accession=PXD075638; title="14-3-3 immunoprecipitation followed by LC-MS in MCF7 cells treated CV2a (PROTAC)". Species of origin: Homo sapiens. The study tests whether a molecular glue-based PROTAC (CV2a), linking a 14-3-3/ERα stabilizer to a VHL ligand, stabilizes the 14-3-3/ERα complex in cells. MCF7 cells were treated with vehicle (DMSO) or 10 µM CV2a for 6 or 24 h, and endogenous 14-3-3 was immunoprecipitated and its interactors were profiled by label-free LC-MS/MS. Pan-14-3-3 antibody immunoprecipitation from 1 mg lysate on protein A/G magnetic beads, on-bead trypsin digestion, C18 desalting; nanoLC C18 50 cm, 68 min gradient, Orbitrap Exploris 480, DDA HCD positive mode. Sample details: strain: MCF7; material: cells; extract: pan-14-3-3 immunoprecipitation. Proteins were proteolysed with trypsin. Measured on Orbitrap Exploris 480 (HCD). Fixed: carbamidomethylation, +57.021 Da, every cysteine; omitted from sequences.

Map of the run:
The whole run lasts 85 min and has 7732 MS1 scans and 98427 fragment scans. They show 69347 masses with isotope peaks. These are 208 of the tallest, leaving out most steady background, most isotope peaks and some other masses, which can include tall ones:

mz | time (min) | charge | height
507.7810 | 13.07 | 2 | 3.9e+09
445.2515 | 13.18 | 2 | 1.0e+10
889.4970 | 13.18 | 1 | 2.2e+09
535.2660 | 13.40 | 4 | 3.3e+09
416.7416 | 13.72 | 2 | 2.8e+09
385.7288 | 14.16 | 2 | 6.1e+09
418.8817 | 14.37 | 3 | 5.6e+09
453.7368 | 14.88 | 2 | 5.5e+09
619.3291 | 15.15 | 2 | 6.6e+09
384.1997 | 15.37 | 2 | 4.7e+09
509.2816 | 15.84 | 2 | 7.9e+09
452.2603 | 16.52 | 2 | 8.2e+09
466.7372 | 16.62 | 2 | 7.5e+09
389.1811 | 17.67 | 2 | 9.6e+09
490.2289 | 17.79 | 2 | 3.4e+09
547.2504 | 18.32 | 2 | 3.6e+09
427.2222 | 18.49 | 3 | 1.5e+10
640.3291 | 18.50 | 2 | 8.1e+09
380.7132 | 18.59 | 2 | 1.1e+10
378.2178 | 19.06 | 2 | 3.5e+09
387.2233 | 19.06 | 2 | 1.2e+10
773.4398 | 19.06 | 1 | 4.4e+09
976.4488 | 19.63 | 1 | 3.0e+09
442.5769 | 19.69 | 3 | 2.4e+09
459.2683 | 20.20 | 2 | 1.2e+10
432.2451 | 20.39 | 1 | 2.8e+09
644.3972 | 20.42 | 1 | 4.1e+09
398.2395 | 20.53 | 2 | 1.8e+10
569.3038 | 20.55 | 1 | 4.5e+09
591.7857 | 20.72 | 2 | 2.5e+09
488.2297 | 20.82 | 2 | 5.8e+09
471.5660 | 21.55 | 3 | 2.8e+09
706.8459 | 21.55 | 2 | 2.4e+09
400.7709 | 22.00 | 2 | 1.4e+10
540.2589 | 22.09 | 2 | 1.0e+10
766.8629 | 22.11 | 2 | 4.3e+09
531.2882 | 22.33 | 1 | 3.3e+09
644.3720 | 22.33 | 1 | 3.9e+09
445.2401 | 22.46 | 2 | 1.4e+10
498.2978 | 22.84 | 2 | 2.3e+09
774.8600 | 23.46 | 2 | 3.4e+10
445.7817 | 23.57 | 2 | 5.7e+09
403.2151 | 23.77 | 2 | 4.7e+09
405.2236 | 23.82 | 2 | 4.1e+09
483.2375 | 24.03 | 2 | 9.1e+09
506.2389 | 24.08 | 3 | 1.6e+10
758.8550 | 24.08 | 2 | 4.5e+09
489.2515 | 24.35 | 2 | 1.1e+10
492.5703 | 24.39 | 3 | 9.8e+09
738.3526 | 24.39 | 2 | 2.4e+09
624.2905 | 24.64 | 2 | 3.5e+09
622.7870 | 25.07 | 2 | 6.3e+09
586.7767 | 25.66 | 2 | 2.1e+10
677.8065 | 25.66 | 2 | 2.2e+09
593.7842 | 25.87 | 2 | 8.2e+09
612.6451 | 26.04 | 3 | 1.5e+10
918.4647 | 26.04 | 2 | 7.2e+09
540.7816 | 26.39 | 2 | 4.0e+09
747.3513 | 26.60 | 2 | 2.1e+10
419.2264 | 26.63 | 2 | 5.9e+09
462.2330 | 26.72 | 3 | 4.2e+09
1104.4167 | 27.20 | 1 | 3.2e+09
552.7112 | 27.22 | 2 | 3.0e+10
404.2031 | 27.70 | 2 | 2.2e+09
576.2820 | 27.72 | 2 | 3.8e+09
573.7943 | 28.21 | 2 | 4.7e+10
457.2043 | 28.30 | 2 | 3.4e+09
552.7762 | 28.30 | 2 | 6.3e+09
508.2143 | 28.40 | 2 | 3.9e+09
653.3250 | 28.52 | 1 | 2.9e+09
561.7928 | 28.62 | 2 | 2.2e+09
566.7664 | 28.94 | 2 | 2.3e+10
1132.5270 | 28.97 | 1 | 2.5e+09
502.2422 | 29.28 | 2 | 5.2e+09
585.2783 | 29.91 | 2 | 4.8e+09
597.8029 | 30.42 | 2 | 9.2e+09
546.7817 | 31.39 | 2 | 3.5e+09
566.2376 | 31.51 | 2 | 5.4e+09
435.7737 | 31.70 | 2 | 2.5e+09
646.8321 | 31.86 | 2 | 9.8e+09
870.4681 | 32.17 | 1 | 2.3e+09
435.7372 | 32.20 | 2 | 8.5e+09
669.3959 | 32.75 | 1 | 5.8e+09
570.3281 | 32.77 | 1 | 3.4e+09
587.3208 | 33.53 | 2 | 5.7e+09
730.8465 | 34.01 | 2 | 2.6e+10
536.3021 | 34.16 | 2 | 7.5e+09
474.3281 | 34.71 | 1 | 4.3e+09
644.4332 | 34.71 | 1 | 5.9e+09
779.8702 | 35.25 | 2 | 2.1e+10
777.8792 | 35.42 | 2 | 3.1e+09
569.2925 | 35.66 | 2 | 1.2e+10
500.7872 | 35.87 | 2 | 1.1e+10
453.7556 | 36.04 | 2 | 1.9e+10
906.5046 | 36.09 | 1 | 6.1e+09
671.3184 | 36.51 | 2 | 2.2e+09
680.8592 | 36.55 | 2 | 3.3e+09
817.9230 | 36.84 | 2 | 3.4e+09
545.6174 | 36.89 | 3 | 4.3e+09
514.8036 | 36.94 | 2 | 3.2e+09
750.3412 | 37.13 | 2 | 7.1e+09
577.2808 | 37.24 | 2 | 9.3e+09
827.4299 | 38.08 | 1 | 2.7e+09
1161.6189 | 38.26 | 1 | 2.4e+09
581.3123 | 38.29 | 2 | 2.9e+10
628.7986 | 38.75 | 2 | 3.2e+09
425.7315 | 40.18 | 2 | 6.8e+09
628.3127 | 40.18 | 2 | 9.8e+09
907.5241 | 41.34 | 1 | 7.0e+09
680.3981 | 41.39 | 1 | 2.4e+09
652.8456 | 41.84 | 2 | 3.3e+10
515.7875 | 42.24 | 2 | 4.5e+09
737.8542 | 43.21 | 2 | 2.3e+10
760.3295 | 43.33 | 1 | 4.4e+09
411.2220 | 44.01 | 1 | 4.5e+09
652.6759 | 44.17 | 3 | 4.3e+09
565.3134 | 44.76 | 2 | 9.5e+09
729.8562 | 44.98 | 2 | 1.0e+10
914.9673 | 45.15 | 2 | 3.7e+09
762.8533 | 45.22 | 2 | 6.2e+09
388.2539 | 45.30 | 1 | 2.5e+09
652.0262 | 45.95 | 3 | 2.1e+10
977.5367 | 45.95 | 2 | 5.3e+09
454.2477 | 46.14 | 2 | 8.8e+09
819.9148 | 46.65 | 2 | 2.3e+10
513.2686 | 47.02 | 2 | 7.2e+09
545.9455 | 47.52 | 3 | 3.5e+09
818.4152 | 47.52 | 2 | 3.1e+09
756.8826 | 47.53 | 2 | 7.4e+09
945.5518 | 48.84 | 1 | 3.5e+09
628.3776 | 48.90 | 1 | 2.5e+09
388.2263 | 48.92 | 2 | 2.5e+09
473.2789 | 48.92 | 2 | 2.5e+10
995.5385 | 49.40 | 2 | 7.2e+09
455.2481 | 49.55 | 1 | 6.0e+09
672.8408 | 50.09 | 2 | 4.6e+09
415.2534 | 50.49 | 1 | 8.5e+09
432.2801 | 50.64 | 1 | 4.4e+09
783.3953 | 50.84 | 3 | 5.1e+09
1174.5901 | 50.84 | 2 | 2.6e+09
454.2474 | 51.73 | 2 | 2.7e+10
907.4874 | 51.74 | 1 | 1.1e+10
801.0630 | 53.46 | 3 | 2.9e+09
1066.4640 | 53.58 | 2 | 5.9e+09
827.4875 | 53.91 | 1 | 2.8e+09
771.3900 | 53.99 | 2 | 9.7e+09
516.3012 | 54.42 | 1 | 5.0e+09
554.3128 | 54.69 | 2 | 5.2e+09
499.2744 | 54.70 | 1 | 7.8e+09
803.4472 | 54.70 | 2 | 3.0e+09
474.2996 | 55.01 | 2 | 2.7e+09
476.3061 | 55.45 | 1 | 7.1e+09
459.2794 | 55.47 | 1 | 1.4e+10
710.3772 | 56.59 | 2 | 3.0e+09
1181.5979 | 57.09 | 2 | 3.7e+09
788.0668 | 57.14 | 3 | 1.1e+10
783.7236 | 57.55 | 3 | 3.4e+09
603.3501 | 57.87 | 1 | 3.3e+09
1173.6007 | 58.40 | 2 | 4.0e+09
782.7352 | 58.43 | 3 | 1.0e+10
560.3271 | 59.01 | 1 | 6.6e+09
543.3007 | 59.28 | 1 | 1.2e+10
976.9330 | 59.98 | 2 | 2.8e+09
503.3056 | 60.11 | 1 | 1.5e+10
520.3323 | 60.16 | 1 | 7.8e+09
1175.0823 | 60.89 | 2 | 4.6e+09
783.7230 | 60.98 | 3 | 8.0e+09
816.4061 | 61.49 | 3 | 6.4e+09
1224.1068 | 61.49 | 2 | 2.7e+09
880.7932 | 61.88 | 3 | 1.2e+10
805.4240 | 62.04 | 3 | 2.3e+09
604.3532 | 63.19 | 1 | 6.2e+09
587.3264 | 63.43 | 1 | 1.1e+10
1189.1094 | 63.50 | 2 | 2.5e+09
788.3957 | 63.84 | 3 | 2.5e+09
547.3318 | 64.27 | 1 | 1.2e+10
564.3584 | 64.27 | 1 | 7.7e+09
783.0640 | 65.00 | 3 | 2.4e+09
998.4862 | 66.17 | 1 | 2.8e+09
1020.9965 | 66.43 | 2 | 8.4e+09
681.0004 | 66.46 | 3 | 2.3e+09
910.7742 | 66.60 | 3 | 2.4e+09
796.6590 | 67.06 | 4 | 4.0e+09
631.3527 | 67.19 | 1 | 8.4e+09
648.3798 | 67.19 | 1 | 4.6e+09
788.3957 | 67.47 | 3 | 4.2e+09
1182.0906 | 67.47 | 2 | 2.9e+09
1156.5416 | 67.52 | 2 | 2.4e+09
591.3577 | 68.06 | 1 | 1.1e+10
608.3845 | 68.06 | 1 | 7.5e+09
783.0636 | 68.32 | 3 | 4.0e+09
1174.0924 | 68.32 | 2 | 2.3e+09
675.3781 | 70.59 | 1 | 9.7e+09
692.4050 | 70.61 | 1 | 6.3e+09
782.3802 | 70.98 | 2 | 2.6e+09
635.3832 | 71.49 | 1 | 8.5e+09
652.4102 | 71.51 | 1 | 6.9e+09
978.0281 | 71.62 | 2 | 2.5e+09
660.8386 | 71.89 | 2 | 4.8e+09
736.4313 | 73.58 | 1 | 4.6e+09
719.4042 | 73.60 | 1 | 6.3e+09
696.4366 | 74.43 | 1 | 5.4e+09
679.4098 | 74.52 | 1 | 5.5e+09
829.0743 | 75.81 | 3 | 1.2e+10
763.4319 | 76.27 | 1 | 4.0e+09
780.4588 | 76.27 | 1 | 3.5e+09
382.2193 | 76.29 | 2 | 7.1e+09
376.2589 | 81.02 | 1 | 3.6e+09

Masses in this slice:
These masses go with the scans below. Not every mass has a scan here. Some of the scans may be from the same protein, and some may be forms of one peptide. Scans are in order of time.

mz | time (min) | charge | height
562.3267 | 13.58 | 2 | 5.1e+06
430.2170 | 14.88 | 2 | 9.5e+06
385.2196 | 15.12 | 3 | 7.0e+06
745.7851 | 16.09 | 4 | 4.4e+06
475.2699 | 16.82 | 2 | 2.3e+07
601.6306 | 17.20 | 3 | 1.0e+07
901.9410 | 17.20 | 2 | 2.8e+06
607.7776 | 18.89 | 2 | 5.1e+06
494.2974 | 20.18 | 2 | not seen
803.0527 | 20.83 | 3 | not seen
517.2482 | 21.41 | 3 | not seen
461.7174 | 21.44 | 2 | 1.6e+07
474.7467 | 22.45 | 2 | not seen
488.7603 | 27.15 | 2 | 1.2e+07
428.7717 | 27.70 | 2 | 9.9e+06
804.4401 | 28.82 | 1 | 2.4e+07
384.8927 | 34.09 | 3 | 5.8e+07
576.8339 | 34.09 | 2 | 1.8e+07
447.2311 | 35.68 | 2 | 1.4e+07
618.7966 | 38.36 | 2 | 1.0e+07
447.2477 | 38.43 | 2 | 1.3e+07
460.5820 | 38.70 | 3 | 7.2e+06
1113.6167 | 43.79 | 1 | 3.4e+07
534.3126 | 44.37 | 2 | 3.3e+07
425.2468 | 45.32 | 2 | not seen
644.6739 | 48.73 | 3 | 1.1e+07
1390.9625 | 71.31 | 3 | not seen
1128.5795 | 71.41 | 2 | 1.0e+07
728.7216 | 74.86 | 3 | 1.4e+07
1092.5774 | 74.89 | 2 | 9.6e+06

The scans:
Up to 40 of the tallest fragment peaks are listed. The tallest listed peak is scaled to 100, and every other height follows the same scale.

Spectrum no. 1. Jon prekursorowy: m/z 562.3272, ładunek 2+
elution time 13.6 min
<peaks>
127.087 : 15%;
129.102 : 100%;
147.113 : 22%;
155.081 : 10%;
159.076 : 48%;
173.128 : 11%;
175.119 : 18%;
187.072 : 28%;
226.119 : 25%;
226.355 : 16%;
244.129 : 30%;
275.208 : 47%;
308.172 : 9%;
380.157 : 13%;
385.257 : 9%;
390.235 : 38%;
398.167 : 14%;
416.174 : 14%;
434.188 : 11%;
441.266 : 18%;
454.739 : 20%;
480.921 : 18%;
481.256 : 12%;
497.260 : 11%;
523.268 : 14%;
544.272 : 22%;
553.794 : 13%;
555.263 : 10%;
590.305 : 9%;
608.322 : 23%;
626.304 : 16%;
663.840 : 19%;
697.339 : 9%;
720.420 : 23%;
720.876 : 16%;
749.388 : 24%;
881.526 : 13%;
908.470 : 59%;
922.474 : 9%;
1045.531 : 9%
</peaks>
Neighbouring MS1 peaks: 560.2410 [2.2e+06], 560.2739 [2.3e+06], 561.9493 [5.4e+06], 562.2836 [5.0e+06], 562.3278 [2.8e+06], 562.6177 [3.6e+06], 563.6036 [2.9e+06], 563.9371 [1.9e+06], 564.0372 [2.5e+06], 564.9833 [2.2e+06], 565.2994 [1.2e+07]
Assignments: none
Peptide candidates: unknown

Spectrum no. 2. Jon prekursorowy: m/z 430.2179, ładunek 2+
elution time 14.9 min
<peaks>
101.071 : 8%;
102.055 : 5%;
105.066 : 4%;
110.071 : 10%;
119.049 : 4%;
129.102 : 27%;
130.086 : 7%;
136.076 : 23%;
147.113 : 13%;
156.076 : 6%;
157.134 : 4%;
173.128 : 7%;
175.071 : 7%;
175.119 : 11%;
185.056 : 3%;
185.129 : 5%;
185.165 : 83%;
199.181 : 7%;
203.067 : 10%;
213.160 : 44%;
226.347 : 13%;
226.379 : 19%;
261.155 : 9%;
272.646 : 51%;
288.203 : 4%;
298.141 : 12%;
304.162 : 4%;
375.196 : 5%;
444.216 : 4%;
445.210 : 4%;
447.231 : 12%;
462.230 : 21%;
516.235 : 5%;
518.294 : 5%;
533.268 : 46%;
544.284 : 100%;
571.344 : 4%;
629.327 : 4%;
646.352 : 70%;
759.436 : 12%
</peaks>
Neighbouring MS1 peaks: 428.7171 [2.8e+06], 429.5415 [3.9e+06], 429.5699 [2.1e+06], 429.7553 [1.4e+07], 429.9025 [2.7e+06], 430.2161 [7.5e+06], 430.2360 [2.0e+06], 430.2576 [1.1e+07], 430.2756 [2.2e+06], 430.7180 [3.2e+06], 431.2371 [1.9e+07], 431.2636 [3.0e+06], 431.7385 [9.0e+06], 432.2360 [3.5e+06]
Assignments: 175.119 = y1; 447.231 = y4; 544.284 = y5; 272.646 = y5^2; 203.067 = b2; 185.056 = b2-H2O; 298.141 = b3-H2O; 175.071 = a2; 101.071 = imm(Q)
Peptide candidates:
1) DSLPGSQR (probable, 95%)
Probably mixed in: VLIASNNK/2 at m/z 429.76, with 147.113 = y1; 213.160 = b2; 261.155 = y2; 375.196 = y3; 462.230 = y4; 533.268 = y5; 646.352 = y6; 759.436 = y7

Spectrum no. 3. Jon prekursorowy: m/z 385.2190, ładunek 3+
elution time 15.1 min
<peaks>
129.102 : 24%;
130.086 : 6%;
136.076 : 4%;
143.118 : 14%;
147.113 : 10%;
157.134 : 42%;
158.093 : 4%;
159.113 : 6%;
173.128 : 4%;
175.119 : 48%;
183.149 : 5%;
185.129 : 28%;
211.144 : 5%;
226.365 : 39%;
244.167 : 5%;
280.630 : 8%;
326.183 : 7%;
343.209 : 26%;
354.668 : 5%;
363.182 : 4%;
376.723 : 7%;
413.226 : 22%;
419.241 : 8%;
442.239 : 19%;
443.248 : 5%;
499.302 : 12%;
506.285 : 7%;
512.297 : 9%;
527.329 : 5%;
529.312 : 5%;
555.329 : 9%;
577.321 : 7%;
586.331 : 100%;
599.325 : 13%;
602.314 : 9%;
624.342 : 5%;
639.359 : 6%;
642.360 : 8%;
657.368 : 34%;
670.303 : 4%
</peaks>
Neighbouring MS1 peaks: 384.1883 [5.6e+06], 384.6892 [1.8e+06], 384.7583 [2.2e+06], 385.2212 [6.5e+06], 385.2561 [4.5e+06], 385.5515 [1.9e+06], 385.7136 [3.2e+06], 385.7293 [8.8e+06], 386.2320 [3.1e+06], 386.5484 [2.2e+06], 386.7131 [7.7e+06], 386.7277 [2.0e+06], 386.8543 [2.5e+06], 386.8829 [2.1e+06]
Assignments: 175.119 = y1; 413.226 = y3; 512.297 = y4; 599.325 = y5; 442.239 = b4; 555.329 = b5; 642.360 = b6; 158.093 = y1-NH3; 624.342 = b6-H2O; 527.329 = a5
Peptide candidates:
1) RDIGLSVTHR (secure, 99%)
Probably mixed in: LASGVPAR/2 at m/z 385.73, with 185.129 = b2; 343.209 = y3; 499.302 = y5; 586.331 = y6; 657.368 = y7

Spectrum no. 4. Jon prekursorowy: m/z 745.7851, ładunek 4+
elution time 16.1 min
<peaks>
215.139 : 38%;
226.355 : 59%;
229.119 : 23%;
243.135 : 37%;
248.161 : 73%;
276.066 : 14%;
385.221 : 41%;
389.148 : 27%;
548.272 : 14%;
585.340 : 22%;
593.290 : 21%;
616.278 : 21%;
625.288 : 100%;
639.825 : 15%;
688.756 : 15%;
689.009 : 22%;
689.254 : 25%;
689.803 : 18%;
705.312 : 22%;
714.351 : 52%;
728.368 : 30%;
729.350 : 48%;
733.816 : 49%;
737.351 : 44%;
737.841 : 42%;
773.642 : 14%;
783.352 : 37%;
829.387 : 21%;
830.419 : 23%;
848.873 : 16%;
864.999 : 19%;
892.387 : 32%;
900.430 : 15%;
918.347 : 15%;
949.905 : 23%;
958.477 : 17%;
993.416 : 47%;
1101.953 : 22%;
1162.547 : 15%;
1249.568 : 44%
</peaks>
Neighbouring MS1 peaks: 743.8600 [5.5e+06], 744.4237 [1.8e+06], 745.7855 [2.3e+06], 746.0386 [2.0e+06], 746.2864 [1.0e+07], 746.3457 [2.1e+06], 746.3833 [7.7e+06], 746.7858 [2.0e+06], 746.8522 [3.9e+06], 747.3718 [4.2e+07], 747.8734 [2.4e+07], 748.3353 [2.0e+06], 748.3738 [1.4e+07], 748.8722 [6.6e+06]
Assignments: 248.161 = y2; 548.272 = y5; 829.387 = y8; 900.430 = y9; 705.312 = y13^2; 733.816 = y14^2; 783.352 = y15^2; 848.873 = y16^2; 892.387 = y17^2; 949.905 = y18^2; 993.416 = y19^2; 1101.953 = y21^2; 688.756 = y25^4; 229.119 = b2; 389.148 = b3; 689.009 = y25^4 13C; 689.254 = y25^4 13C2
Peptide candidates:
1) LDCCNDGCSDSMVGHNEEASGHNGETK (secure, 99%)
Probably mixed in: LESGM(ox)QNMSIHTK/2 at m/z 746.35, with 243.135 = b2; 385.221 = y3; 585.340 = y5; 830.419 = y7; 958.477 = y8; 1249.568 = y11

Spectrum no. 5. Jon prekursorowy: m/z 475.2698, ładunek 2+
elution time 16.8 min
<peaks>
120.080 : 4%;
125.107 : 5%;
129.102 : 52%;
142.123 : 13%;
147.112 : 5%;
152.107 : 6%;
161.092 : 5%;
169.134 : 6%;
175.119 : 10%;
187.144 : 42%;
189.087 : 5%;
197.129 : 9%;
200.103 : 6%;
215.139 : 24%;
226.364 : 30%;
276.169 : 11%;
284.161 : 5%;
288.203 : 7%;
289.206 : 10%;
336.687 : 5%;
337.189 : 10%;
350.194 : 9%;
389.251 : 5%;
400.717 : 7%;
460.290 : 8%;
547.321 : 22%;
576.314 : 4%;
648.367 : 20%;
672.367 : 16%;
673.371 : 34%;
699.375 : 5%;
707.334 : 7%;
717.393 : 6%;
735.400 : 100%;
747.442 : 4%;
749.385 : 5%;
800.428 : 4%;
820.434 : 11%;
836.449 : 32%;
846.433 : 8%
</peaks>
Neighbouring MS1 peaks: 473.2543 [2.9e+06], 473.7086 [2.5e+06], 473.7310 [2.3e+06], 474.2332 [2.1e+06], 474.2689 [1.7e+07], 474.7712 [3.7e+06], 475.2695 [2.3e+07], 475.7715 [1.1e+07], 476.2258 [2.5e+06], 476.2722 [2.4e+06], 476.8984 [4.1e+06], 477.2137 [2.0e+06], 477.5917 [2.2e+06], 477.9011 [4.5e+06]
Assignments: 175.119 = y1; 276.169 = y2; 389.251 = y3; 460.290 = y4; 547.321 = y5; 648.367 = y6; 735.400 = y7; 836.449 = y8; 215.139 = b2; 717.393 = y7-H2O; 197.129 = b2-H2O; 284.161 = b3-H2O; 187.144 = a2; 161.092 = TS-CO internal; 189.087 = TS internal
Peptide candidates:
1) LTSTSAITR (secure, 99%)

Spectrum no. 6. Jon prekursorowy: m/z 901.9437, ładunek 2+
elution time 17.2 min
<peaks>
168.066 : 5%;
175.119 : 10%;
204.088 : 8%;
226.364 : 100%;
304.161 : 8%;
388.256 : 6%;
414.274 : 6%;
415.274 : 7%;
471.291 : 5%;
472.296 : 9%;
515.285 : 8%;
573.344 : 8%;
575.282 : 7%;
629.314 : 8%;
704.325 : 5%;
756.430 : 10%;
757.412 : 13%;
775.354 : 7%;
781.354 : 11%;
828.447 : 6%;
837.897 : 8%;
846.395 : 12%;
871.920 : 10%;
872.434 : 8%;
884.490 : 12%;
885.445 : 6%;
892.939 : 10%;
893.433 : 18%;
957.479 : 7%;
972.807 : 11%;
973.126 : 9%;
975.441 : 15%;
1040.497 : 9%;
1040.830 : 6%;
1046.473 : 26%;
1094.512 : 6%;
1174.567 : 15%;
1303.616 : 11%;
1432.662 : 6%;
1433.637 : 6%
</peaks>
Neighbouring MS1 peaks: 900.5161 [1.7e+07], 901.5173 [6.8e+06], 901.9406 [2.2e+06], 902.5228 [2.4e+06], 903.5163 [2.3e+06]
Assignments: 175.119 = y1; 304.161 = y2; 575.282 = y5; 704.325 = y6; 775.354 = y7; 846.395 = y8; 975.441 = y9; 1046.473 = y10; 1174.567 = y11; 1303.616 = y12; 1432.662 = y13; 781.354 = y14^2; 837.897 = y15^2; 629.314 = b5; 757.412 = b6; 828.447 = b7; 957.479 = b8; 892.939 = prec-H2O^2; 893.433 = prec-NH3^2
Peptide candidates:
1) KLEEEKAEAAEAAEER (secure, 99%)

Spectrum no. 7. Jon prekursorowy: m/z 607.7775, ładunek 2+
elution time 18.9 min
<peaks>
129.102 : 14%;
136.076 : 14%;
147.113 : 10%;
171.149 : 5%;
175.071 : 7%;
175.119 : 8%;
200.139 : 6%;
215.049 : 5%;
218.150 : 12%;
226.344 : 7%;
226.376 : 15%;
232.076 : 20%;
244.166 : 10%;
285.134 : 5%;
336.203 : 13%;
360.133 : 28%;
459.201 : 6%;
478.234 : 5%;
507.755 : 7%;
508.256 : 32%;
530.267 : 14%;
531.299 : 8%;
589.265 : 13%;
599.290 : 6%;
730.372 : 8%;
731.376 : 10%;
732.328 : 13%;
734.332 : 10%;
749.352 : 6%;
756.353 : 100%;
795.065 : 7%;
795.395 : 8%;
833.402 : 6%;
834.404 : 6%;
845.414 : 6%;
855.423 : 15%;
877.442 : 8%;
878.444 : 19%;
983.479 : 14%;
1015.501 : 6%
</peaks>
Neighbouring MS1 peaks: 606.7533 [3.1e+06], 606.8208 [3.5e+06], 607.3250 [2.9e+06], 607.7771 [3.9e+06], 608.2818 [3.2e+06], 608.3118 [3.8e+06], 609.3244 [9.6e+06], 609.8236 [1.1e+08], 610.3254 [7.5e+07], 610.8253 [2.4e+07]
Assignments: 175.119 = y1; 756.353 = y6; 855.423 = y7; 983.479 = y8; 232.076 = b2; 360.133 = b3; 459.201 = b4
Peptide candidates:
1) ACQVPEPEER (secure, 99%)

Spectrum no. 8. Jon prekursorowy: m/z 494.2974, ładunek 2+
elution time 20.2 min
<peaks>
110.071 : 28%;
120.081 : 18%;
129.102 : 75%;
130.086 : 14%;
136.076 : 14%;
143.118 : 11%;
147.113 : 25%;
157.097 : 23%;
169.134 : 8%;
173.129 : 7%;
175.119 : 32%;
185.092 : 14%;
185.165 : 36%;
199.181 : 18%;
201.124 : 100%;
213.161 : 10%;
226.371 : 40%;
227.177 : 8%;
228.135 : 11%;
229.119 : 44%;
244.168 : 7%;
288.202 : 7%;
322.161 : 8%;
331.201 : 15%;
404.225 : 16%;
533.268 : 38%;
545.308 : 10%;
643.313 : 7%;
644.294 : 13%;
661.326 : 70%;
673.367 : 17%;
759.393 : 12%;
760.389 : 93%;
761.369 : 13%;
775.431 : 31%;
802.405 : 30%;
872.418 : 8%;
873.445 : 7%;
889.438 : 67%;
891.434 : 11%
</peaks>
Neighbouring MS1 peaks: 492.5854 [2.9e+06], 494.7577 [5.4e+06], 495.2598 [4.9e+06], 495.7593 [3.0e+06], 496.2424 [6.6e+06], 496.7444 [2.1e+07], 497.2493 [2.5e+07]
Assignments: 147.113 = y1; 775.431 = y8; 213.161 = b2; 129.102 = y1-H2O; 130.086 = y1-NH3; 185.165 = a2
Peptide candidates:
1) VLSTAAGIQK (uncertain, 60%)

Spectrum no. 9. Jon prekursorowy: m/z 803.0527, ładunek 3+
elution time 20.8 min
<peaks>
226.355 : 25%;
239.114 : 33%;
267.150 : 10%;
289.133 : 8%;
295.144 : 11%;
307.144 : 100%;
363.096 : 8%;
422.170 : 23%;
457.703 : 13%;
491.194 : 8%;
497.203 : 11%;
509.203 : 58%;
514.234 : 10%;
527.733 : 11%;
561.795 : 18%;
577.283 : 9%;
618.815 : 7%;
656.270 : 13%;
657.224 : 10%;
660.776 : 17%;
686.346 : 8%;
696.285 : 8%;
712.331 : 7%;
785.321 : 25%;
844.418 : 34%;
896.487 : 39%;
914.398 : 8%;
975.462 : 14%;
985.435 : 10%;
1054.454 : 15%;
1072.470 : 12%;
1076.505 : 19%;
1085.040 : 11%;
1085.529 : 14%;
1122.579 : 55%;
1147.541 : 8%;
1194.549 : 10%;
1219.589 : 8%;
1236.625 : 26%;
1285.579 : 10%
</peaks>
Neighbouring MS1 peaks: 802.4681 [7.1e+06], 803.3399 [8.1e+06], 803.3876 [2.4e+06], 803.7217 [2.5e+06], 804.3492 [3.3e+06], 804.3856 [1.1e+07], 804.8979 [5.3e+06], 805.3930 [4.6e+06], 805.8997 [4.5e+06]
Assignments: 686.346 = y6; 896.487 = y8; 1122.579 = y10; 561.795 = y10^2; 1236.625 = y11; 618.815 = y11^2; 239.114 = b2; 914.398 = b10; 457.703 = b10^2; 985.435 = b11; 1072.470 = b12; 1285.579 = b14; 1219.589 = y11-NH3; 1076.505 = y22-NH3^2; 1054.454 = b12-H2O; 527.733 = b12-H2O^2
Peptide candidates:
1) THSAASSSQGASVNPEPLHSSLDK (probable, 90%)

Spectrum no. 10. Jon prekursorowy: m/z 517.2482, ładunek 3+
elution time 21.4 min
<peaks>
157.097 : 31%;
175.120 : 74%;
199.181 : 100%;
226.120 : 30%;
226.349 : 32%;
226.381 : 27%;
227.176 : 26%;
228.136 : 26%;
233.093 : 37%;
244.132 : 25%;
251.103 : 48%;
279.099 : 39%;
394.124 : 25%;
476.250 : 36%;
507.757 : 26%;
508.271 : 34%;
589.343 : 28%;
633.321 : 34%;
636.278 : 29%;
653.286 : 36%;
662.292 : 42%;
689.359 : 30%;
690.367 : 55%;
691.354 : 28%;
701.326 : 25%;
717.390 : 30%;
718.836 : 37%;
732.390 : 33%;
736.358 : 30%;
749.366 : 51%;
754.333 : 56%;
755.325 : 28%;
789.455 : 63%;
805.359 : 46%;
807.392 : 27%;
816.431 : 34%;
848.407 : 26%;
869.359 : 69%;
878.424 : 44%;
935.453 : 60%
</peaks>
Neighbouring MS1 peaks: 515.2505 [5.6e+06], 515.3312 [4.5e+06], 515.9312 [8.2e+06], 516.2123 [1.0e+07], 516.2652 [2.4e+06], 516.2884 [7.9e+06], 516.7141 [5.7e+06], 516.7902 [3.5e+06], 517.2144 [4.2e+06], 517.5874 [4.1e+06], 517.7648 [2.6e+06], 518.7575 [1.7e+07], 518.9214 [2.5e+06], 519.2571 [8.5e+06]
Assignments: 662.292 = y11^2; 718.836 = y12^2; 227.176 = b2; 653.286 = y11-H2O^2; 199.181 = a2
Peptide candidates:
1) LLEMDGHNQDHLK (uncertain, 60%)

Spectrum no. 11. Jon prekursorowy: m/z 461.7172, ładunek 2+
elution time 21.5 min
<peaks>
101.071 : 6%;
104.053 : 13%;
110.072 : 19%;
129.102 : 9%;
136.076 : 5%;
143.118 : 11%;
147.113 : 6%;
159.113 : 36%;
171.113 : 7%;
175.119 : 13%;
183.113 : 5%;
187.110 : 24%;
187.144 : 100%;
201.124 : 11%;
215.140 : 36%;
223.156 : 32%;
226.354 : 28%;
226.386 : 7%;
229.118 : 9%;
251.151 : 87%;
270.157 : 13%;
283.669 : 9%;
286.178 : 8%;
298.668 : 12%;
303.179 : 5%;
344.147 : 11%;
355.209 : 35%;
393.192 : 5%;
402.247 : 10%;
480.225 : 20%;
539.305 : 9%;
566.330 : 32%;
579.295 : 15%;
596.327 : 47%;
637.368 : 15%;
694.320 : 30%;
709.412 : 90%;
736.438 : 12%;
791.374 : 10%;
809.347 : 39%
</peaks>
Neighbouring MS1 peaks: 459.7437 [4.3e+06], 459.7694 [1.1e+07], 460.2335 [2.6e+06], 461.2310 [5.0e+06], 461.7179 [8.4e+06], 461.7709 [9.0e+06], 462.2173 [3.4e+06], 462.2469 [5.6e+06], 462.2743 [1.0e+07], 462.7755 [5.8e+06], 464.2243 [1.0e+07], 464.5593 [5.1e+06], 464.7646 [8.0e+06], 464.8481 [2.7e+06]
Assignments: 175.119 = y1; 393.192 = y3; 480.225 = y4; 579.295 = y5; 694.320 = y6; 809.347 = y7; 229.118 = b2; 344.147 = b3; 201.124 = a2; 104.053 = imm(M)
Peptide candidates:
1) IDDVSSMR (secure, 99%)
Probably mixed in: SVVAPPGAPK/2 at m/z 461.77, with 147.113 = y1; 187.110 = b2; 286.178 = b3; 566.330 = y6; 637.368 = y7; 736.438 = y8

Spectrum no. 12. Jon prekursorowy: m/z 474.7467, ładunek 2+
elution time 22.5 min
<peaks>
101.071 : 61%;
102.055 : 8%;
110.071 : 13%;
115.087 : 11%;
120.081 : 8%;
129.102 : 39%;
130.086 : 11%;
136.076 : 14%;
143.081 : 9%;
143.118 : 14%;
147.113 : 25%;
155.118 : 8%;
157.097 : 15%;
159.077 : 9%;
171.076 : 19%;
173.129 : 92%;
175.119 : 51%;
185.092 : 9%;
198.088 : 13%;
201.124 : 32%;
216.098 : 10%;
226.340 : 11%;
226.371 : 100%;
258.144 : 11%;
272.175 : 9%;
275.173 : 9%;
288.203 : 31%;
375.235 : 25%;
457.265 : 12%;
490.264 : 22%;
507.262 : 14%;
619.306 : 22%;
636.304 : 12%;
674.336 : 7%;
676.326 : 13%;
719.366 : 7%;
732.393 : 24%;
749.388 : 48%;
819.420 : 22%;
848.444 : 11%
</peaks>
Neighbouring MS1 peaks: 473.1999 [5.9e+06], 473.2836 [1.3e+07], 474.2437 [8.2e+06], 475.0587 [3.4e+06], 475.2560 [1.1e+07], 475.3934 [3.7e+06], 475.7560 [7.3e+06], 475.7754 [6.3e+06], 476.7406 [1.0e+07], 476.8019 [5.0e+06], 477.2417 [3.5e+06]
Assignments: 175.119 = y1; 288.203 = y2; 375.235 = y3; 490.264 = y4; 619.306 = y5; 258.144 = b2; 102.055 = imm(E)
Peptide candidates:
1) KEAEDSLR isolated at M+1 (secure, 99%)

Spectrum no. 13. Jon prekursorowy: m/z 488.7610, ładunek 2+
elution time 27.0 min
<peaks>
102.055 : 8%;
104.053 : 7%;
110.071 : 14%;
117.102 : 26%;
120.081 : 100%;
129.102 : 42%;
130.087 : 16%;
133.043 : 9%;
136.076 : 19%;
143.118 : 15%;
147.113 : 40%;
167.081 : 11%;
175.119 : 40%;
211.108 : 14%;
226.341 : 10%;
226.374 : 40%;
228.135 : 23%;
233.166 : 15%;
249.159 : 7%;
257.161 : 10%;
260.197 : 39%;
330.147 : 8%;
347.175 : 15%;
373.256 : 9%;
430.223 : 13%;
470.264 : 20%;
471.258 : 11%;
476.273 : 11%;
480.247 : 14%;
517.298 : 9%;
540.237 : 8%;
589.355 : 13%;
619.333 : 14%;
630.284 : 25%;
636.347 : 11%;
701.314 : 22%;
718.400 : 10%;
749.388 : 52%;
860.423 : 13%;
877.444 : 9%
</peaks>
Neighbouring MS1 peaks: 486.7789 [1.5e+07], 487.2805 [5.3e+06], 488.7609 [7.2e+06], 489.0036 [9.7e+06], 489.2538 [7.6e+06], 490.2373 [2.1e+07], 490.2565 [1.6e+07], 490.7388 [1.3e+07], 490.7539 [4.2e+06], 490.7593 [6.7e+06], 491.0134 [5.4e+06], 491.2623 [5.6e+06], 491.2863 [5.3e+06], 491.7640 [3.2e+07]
Assignments: 147.113 = y1; 260.197 = y2; 476.273 = y4; 589.355 = y5; 749.388 = y6; 877.444 = y7; 228.135 = b2; 129.102 = y1-H2O; 130.087 = y1-NH3; 860.423 = y7-NH3; 430.223 = y7-H2O^2; 211.108 = b2-NH3; 480.247 = prec-NH3^2; 133.043 = imm(C(cam))
Peptide candidates:
1) VQCLTDIK (secure, 99%)

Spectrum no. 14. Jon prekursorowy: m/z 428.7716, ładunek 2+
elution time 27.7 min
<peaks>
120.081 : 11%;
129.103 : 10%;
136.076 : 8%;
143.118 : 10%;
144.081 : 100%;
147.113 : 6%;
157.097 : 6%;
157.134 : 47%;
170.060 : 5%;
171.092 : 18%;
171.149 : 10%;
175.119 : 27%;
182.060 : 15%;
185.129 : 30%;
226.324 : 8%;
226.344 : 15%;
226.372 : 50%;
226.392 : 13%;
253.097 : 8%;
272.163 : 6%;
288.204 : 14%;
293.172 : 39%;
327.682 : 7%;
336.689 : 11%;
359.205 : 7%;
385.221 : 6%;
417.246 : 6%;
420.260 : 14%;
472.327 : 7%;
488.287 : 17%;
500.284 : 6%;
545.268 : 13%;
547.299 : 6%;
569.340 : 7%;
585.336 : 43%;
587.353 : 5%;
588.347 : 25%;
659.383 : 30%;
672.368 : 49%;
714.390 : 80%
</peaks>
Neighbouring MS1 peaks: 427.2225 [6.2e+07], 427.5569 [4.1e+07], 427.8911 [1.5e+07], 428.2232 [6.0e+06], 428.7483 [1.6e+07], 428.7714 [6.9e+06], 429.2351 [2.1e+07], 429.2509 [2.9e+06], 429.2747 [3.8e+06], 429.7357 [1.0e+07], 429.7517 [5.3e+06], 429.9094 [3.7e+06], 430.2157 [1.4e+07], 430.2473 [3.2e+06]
Assignments: 175.119 = y1; 288.204 = y2; 472.327 = y4; 587.353 = y5; 385.221 = b3; 569.340 = b5; 420.260 = prec-NH3^2
Peptide candidates:
1) RLDIALR (favoured, 80%)
2) RLIGELR (outside chance, 10%)
The fragments do not clearly separate these candidates.
Probably mixed in: ALSPAELR/2 at m/z 428.75, with 185.129 = b2; 272.163 = b3; 417.246 = y3; 488.287 = y4; 585.336 = y5; 672.368 = y6

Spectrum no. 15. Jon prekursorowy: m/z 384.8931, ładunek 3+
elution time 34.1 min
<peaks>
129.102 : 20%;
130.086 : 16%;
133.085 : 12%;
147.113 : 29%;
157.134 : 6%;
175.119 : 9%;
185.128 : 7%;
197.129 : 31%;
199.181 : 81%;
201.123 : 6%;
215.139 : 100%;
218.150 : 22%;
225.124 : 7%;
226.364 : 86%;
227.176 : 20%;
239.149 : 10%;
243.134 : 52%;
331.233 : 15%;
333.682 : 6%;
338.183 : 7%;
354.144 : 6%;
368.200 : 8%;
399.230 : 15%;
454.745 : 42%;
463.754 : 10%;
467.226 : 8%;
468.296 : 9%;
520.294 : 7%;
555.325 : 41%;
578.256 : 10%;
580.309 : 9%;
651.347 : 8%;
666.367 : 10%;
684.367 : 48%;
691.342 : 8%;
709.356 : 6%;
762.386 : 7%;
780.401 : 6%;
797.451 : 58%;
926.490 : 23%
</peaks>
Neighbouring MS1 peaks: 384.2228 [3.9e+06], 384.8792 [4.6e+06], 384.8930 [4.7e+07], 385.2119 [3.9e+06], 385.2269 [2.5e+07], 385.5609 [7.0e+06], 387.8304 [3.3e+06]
Assignments: 147.113 = y1; 218.150 = y2; 331.233 = y3; 468.296 = y4; 555.325 = y5; 684.367 = y6; 797.451 = y7; 399.230 = y7^2; 926.490 = y8; 463.754 = y8^2; 520.294 = y9^2; 227.176 = b2; 129.102 = y1-H2O; 130.086 = y1-NH3; 201.123 = y2-NH3; 333.682 = y6-H2O^2; 454.745 = y8-H2O^2; 199.181 = a2; 157.134 = LA-CO internal; 185.128 = LA internal; 215.139 = LE-CO internal; 225.124 = LE-H2O internal; 243.134 = LE internal; 338.183 = SHL internal; 354.144 = ESH internal; 467.226 = LESH internal
Peptide candidates:
1) ILELESHLAK (secure, 99%)

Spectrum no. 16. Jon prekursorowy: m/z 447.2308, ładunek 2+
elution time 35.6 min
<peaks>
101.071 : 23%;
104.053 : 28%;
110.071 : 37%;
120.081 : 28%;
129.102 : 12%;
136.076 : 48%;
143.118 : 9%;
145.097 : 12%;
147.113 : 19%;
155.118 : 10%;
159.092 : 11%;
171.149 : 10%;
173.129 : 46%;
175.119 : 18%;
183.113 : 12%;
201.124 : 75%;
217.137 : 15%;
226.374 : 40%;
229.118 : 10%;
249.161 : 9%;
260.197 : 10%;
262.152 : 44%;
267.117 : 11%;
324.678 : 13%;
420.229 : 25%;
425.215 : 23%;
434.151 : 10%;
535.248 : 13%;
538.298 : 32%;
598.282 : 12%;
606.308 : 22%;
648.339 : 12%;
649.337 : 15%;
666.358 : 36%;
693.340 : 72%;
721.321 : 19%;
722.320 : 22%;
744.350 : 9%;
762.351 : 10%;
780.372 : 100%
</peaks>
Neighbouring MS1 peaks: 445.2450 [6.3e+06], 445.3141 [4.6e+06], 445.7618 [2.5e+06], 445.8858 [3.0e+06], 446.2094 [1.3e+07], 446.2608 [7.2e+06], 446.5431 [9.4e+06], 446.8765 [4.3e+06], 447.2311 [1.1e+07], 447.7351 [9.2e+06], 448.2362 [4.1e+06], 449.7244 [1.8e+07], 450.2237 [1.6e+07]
Assignments: 147.113 = y1; 260.197 = y2; 420.229 = y3; 606.308 = y4; 693.340 = y5; 780.372 = y6; 201.124 = b2; 129.102 = y1-H2O; 183.113 = b2-H2O; 173.129 = a2; 434.151 = SWC internal; 159.092 = imm(W)
Peptide candidates:
1) LSSWCLK (secure, 99%)

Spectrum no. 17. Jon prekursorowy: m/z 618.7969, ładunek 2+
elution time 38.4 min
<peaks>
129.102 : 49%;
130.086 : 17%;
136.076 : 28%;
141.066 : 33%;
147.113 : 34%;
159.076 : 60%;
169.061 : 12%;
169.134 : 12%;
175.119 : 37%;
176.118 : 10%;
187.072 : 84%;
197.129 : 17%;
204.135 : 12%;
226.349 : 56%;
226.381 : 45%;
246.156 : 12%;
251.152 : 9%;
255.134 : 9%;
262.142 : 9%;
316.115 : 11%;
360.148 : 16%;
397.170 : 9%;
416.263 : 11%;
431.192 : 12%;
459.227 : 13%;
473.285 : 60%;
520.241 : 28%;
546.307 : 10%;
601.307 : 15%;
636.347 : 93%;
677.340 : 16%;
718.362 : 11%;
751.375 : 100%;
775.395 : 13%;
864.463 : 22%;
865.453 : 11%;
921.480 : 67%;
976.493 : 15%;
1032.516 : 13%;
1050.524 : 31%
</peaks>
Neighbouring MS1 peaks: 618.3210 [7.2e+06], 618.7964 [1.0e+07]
Assignments: 175.119 = y1; 246.156 = y2; 416.263 = y4; 473.285 = y5; 636.347 = y6; 751.375 = y7; 864.463 = y8; 921.480 = y9; 1050.524 = y10; 187.072 = b2; 316.115 = b3; 1032.516 = y10-H2O; 169.061 = b2-H2O; 159.076 = a2; 136.076 = imm(Y)
Peptide candidates:
1) GEEGLDYGGLAR (favoured, 70%)
2) GEEGLDYGGIAR (outside chance, 30%)
Leucine and isoleucine cannot be told apart here.

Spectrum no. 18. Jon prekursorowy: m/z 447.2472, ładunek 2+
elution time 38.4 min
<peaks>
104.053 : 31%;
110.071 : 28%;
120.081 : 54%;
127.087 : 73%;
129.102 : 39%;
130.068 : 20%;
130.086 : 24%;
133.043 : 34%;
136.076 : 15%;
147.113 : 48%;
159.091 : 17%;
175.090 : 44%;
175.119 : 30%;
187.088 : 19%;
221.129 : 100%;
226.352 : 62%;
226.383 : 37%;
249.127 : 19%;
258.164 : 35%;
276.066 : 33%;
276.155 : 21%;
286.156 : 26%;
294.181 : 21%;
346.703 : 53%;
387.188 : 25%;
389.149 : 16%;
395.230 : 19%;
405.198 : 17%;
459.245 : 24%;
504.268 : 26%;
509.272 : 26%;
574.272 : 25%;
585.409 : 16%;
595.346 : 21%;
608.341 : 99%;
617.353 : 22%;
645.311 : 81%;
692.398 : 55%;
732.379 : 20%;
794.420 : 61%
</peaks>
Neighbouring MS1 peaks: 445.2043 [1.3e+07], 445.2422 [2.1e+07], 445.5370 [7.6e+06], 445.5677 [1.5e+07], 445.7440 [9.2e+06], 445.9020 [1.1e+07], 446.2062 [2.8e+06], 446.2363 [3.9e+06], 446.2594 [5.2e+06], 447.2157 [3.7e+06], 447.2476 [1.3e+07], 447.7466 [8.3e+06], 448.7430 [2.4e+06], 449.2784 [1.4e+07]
Assignments: 147.113 = y1; 294.181 = y2; 395.230 = y3; 509.272 = y4; 608.341 = y5; 794.420 = y6; 286.156 = b2; 129.102 = y1-H2O; 130.086 = y1-NH3; 120.081 = imm(F); 159.091 = imm(W)
Peptide candidates:
1) VWVNTFK (secure, 99%)

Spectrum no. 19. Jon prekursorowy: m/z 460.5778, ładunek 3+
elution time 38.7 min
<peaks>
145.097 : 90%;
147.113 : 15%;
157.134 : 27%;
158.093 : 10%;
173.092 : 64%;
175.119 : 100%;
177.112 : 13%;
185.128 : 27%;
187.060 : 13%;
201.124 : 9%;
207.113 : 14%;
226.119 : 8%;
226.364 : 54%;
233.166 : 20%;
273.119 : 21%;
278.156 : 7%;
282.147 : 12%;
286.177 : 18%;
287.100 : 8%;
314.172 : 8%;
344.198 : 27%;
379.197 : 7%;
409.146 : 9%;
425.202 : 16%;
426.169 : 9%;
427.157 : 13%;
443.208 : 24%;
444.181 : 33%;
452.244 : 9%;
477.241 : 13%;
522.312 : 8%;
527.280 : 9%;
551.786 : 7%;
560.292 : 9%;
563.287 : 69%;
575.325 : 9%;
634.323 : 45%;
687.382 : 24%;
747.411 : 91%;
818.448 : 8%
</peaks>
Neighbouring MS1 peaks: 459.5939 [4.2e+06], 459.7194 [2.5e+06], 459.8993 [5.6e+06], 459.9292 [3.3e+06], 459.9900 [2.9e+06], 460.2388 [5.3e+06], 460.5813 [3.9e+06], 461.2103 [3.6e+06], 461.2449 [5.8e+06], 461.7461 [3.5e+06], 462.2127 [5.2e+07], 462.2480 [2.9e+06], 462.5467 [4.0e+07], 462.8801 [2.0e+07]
Assignments: 175.119 = y1; 522.312 = y4; 747.411 = y6; 560.292 = y9^2; 158.093 = y1-NH3; 551.786 = y9-NH3^2; 233.166 = a2
Peptide candidates:
1) FLEDKPQFISR (probable, 90%)

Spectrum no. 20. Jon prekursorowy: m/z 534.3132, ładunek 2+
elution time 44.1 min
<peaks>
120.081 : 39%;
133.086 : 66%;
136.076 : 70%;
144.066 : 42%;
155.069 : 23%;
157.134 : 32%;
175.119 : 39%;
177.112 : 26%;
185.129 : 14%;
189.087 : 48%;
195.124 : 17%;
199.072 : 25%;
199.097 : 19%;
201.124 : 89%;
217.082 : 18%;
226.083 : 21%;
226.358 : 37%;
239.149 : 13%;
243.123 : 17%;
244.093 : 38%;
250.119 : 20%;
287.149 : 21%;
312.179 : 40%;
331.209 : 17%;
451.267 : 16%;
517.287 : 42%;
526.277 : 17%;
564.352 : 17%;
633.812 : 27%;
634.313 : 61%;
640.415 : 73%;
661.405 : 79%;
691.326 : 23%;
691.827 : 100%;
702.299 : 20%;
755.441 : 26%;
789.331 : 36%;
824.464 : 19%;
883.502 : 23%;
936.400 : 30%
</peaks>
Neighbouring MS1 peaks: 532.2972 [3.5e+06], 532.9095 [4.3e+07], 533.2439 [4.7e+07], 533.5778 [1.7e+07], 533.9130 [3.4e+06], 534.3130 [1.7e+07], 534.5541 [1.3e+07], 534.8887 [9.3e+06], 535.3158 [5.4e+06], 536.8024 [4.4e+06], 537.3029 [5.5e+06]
Assignments: 175.119 = y1; 640.415 = y6; 755.441 = y7; 883.502 = y8; 185.129 = b2; 157.134 = a2
Peptide candidates:
1) ALQDPALALR (probable, 90%)
Probably mixed in: ENYPLYIR/2 at m/z 534.28, with 244.093 = b2; 451.267 = y3; 564.352 = y4; 661.405 = y5; 824.464 = y6

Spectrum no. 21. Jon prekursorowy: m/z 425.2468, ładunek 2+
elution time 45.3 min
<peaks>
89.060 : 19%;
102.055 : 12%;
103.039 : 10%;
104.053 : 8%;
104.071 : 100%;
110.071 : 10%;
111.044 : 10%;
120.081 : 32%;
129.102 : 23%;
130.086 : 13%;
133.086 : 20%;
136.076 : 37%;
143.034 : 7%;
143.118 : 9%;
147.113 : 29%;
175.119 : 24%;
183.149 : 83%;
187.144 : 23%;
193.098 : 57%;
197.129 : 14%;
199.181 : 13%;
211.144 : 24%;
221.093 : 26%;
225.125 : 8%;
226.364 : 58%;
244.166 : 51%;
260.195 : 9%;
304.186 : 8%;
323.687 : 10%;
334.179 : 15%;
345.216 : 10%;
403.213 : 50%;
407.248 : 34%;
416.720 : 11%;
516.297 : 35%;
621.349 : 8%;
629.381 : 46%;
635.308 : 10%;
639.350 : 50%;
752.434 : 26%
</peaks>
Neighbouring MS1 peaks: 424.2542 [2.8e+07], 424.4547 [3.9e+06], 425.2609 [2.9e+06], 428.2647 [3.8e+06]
Assignments: 147.113 = y1; 244.166 = y2; 345.216 = y3; 639.350 = y5; 752.434 = y6; 211.144 = b2; 129.102 = y1-H2O; 130.086 = y1-NH3; 183.149 = a2; 120.081 = imm(F)
Peptide candidates:
1) PIFFTPK (secure, 98%)

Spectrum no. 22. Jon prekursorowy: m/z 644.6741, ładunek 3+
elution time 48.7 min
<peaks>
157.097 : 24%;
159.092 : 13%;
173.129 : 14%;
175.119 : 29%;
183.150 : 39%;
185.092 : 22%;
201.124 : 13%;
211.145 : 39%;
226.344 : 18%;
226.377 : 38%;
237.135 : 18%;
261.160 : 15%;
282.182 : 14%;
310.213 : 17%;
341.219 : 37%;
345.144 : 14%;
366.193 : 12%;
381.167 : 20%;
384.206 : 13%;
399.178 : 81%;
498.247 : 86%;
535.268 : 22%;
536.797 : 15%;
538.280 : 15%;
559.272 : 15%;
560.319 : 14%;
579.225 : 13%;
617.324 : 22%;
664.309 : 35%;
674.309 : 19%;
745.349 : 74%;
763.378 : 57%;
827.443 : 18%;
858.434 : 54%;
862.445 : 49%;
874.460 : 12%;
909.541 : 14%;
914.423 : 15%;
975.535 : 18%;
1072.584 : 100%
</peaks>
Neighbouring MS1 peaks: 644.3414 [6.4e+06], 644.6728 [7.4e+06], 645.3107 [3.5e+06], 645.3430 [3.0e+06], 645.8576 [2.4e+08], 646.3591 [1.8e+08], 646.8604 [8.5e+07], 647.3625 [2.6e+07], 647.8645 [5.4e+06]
Assignments: 341.219 = y3; 827.443 = y7; 874.460 = y16^2; 185.092 = b2; 366.193 = b8-H2O^2; 157.097 = a2
Peptide candidates:
1) SPAGSIVHELNPNFQPPK (uncertain, 60%)
Probably mixed in: KQDSSQAIPLVVESCIR/3 at m/z 644.01, with 175.119 = y1; 535.268 = y4; 664.309 = y5; 674.309 = b6; 745.349 = b7; 763.378 = y6; 858.434 = b8; 862.445 = y7; 975.535 = y8; 1072.584 = y9

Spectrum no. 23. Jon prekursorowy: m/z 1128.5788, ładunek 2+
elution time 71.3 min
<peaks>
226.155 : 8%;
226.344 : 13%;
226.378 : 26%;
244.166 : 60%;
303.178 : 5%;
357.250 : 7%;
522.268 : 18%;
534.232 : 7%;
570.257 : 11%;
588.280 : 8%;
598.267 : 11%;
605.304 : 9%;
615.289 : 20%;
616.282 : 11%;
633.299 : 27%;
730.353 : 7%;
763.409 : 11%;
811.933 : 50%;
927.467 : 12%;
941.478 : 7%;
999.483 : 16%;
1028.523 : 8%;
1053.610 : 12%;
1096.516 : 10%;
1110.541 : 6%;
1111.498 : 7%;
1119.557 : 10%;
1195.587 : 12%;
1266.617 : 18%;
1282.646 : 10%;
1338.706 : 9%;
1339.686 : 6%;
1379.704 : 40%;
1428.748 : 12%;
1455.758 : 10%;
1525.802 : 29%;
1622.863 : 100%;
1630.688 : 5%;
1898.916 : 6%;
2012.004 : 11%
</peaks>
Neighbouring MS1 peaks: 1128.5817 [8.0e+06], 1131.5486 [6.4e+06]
Assignments: 244.166 = y2; 357.250 = y3; 1053.610 = y9; 1428.748 = y12; 1525.802 = y13; 763.409 = y13^2; 1622.863 = y14; 811.933 = y14^2; 633.299 = b7; 730.353 = b8; 1898.916 = b18; 2012.004 = b19; 226.155 = y2-H2O; 615.289 = b7-H2O; 605.304 = a7; 1119.557 = prec-NH3^2; 570.257 = PPPYD internal
Peptide candidates:
1) VGFGSGQPPPYDHLFEVALPK isolated at M+1 (probable, 90%)

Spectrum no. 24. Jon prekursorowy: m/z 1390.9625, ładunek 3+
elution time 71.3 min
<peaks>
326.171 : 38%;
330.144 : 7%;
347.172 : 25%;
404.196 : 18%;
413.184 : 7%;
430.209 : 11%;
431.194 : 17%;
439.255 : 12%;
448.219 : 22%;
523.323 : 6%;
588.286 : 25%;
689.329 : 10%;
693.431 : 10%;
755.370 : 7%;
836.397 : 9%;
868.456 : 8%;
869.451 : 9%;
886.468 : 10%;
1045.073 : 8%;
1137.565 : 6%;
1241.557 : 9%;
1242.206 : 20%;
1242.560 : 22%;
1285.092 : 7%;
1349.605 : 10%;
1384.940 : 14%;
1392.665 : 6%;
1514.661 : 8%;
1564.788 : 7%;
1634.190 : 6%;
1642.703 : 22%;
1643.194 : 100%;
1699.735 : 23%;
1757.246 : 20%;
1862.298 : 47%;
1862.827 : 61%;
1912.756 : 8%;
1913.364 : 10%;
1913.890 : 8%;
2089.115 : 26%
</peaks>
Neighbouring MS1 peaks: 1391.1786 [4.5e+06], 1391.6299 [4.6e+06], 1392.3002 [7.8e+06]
Assignments: 404.196 = y3; 588.286 = y5; 689.329 = y6; 836.397 = y7; 1137.565 = y10; 1241.557 = y22^2; 1285.092 = y23^2; 1349.605 = y24^2; 1514.661 = y28^2; 1643.194 = y30^2; 1699.735 = y31^2; 1757.246 = y32^2; 1862.298 = y34^2; 347.172 = b3; 448.219 = b4; 886.468 = b8; 1634.190 = y30-H2O^2; 330.144 = b3-NH3; 430.209 = b4-H2O; 431.194 = b4-NH3; 755.370 = b7-H2O; 868.456 = b8-H2O; 869.451 = b8-NH3; 1384.940 = prec-H2O^3; 326.171 = PID internal; 439.255 = PIDL internal
Peptide candidates:
1) QAFTPIDLPCGSADESPAGDRECQ(deam)TSLETSIFTPSPCK (favoured, 75%)

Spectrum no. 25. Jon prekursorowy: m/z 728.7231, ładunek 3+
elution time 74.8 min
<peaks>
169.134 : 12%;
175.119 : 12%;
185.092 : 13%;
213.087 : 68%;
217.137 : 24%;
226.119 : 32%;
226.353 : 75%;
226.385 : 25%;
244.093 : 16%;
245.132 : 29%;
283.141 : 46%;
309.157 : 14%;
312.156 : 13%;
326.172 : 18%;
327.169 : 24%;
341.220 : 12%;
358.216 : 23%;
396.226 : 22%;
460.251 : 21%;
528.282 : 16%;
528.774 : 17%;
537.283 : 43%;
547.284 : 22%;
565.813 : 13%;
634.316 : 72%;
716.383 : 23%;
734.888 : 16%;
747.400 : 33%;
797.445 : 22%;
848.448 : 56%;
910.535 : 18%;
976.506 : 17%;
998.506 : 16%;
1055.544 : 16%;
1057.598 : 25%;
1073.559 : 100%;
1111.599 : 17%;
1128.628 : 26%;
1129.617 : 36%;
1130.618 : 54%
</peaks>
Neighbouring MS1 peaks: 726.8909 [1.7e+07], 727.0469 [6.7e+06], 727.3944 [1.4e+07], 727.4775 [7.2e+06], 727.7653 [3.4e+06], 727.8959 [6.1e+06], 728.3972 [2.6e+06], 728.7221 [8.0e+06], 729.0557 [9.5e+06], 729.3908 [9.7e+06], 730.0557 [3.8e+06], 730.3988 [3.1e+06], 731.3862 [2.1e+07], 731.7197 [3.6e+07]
Assignments: 175.119 = y1; 460.251 = y4; 547.284 = y5; 634.316 = y6; 747.400 = y7; 848.448 = y8; 976.506 = y9; 1073.559 = y10; 537.283 = y10^2; 734.888 = y14^2; 245.132 = b2; 358.216 = b3; 716.383 = b6; 1111.599 = b10; 1055.544 = y10-H2O; 528.282 = y10-H2O^2; 528.774 = y10-NH3^2; 217.137 = a2; 185.092 = SP internal; 226.119 = PQ internal; 283.141 = PGQ internal; 309.157 = PQT-H2O internal; 327.169 = PQT internal; 341.220 = LLN internal; 396.226 = PGQL internal
Peptide candidates:
1) LMLLNMPGQLPQTLSSPSTR (secure, 99%)
Probably mixed in: DTLAFLMIHLQR/2 at m/z 729.40, with 797.445 = y6; 910.535 = y7; 1057.598 = y8; 1128.628 = y9

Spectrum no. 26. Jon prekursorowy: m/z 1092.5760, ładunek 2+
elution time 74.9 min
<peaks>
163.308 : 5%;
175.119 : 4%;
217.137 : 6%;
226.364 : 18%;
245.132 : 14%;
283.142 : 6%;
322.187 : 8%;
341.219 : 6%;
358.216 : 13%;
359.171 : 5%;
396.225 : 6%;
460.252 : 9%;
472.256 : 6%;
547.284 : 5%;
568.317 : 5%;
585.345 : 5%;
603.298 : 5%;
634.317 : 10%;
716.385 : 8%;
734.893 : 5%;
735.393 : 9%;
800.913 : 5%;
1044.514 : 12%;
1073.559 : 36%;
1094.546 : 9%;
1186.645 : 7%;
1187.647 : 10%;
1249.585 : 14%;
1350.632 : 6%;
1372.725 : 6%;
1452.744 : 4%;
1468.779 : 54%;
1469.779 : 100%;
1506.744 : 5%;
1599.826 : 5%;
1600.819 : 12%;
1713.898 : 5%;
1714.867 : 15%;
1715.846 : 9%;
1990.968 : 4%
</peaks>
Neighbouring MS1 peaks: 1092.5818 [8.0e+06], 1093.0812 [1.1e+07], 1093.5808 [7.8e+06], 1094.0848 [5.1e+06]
Same neutral mass as scan 25, in a different charge state and at about the same time. Recurring here: scan 25's b3, b6, y1, y4, y5, y6, y10 and y14^2.
Assignments: 175.119 = y1; 460.252 = y4; 547.284 = y5; 634.317 = y6; 1073.559 = y10; 1186.645 = y11; 1468.779 = y14; 734.893 = y14^2; 1599.826 = y15; 245.132 = b2; 358.216 = b3; 585.345 = b5; 716.385 = b6; 568.317 = b5-NH3; 217.137 = a2; 283.142 = PGQ internal; 341.219 = LLN internal; 396.225 = PGQL internal; 1187.647 = y11 13C
Peptide candidates:
1) LMLLNMPGQLPQTLSSPSTR (secure, 99%)

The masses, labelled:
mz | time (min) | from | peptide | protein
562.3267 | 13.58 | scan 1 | unknown | -
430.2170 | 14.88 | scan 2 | DSLPGSQR | TSC1
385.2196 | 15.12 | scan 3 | RDIGLSVTHR | KSR1
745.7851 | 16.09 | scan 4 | LDCCNDGCSDSMVGHNEEASGHNGETK | TSC1
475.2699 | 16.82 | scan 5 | LTSTSAITR | PACS1
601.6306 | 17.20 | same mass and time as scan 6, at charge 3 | KLEEEKAEAAEAAEER | TSC1
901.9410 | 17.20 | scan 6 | KLEEEKAEAAEAAEER | TSC1
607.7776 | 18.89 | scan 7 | ACQVPEPEER | IQGAP3
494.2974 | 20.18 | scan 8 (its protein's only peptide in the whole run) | VLSTAAGIQK (uncertain) | ZNF704, if the peptide is right (rests on one peptide)
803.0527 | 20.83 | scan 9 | THSAASSSQGASVNPEPLHSSLDK | TSC1
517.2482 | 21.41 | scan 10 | LLEMDGHNQDHLK (uncertain) | KSR1, if the peptide is right
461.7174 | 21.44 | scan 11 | IDDVSSMR | KSR1
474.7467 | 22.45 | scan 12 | KEAEDSLR isolated at M+1 | NARS1
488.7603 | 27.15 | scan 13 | VQCLTDIK | LPIN1
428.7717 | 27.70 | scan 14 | RLDIALR (uncertain) | IQGAP3, if the peptide is right
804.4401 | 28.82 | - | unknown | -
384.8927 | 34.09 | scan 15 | ILELESHLAK | TSC1
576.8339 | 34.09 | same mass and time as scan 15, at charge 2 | ILELESHLAK | TSC1
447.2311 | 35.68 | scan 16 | LSSWCLK | TSC1
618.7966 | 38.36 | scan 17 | GEEGLDYGGLAR (I or L uncertain) | WWP1 (or a close relative)
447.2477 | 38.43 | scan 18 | VWVNTFK | MYO9A
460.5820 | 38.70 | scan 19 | FLEDKPQFISR | MYO9A
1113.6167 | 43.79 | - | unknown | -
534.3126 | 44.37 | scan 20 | ALQDPALALR | IQGAP3
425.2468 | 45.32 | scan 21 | PIFFTPK | MYO9A
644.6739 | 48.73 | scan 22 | SPAGSIVHELNPNFQPPK (uncertain) | NARS1, if the peptide is right
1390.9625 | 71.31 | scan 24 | QAFTPIDLPCGSADESPAGDRECQ(deam)TSLETSIFTPSPCK (uncertain) | TSC1, if the peptide is right
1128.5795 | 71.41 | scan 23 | VGFGSGQPPPYDHLFEVALPK isolated at M+1 | TSC1
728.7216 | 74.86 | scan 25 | LMLLNMPGQLPQTLSSPSTR | TSC1
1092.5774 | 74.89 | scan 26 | LMLLNMPGQLPQTLSSPSTR | TSC1

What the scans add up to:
- Scans 2, 4, 6, 9, 15, 16, 23, 25 and 26: 8 peptides of Hamartin (TSC1, Q92574). These scans cover residues 161-167, 317-336, 510-517, 519-542, 594-614, 909-918 and 977-1019 of its 1164 residues. Scan 24 may belong here too.
- Scans 3 and 11: 2 peptides of Kinase suppressor of Ras 1 (KSR1, Q8IVT5). These scans cover residues 320-327 and 340-349 of its 923 residues. Scan 10 may belong here too.
- Scans 7 and 20: 2 peptides of Ras GTPase-activating-like protein IQGAP3 (IQGAP3, Q86VI3). These scans cover residues 315-324 and 1253-1262 of its 1631 residues. Scan 14 may belong here too.
- Scans 18, 19 and 21: 3 peptides of Unconventional myosin-IXa (MYO9A, B2RTY4). These scans cover residues 1668-1674, 1952-1958 and 2480-2490 of its 2548 residues.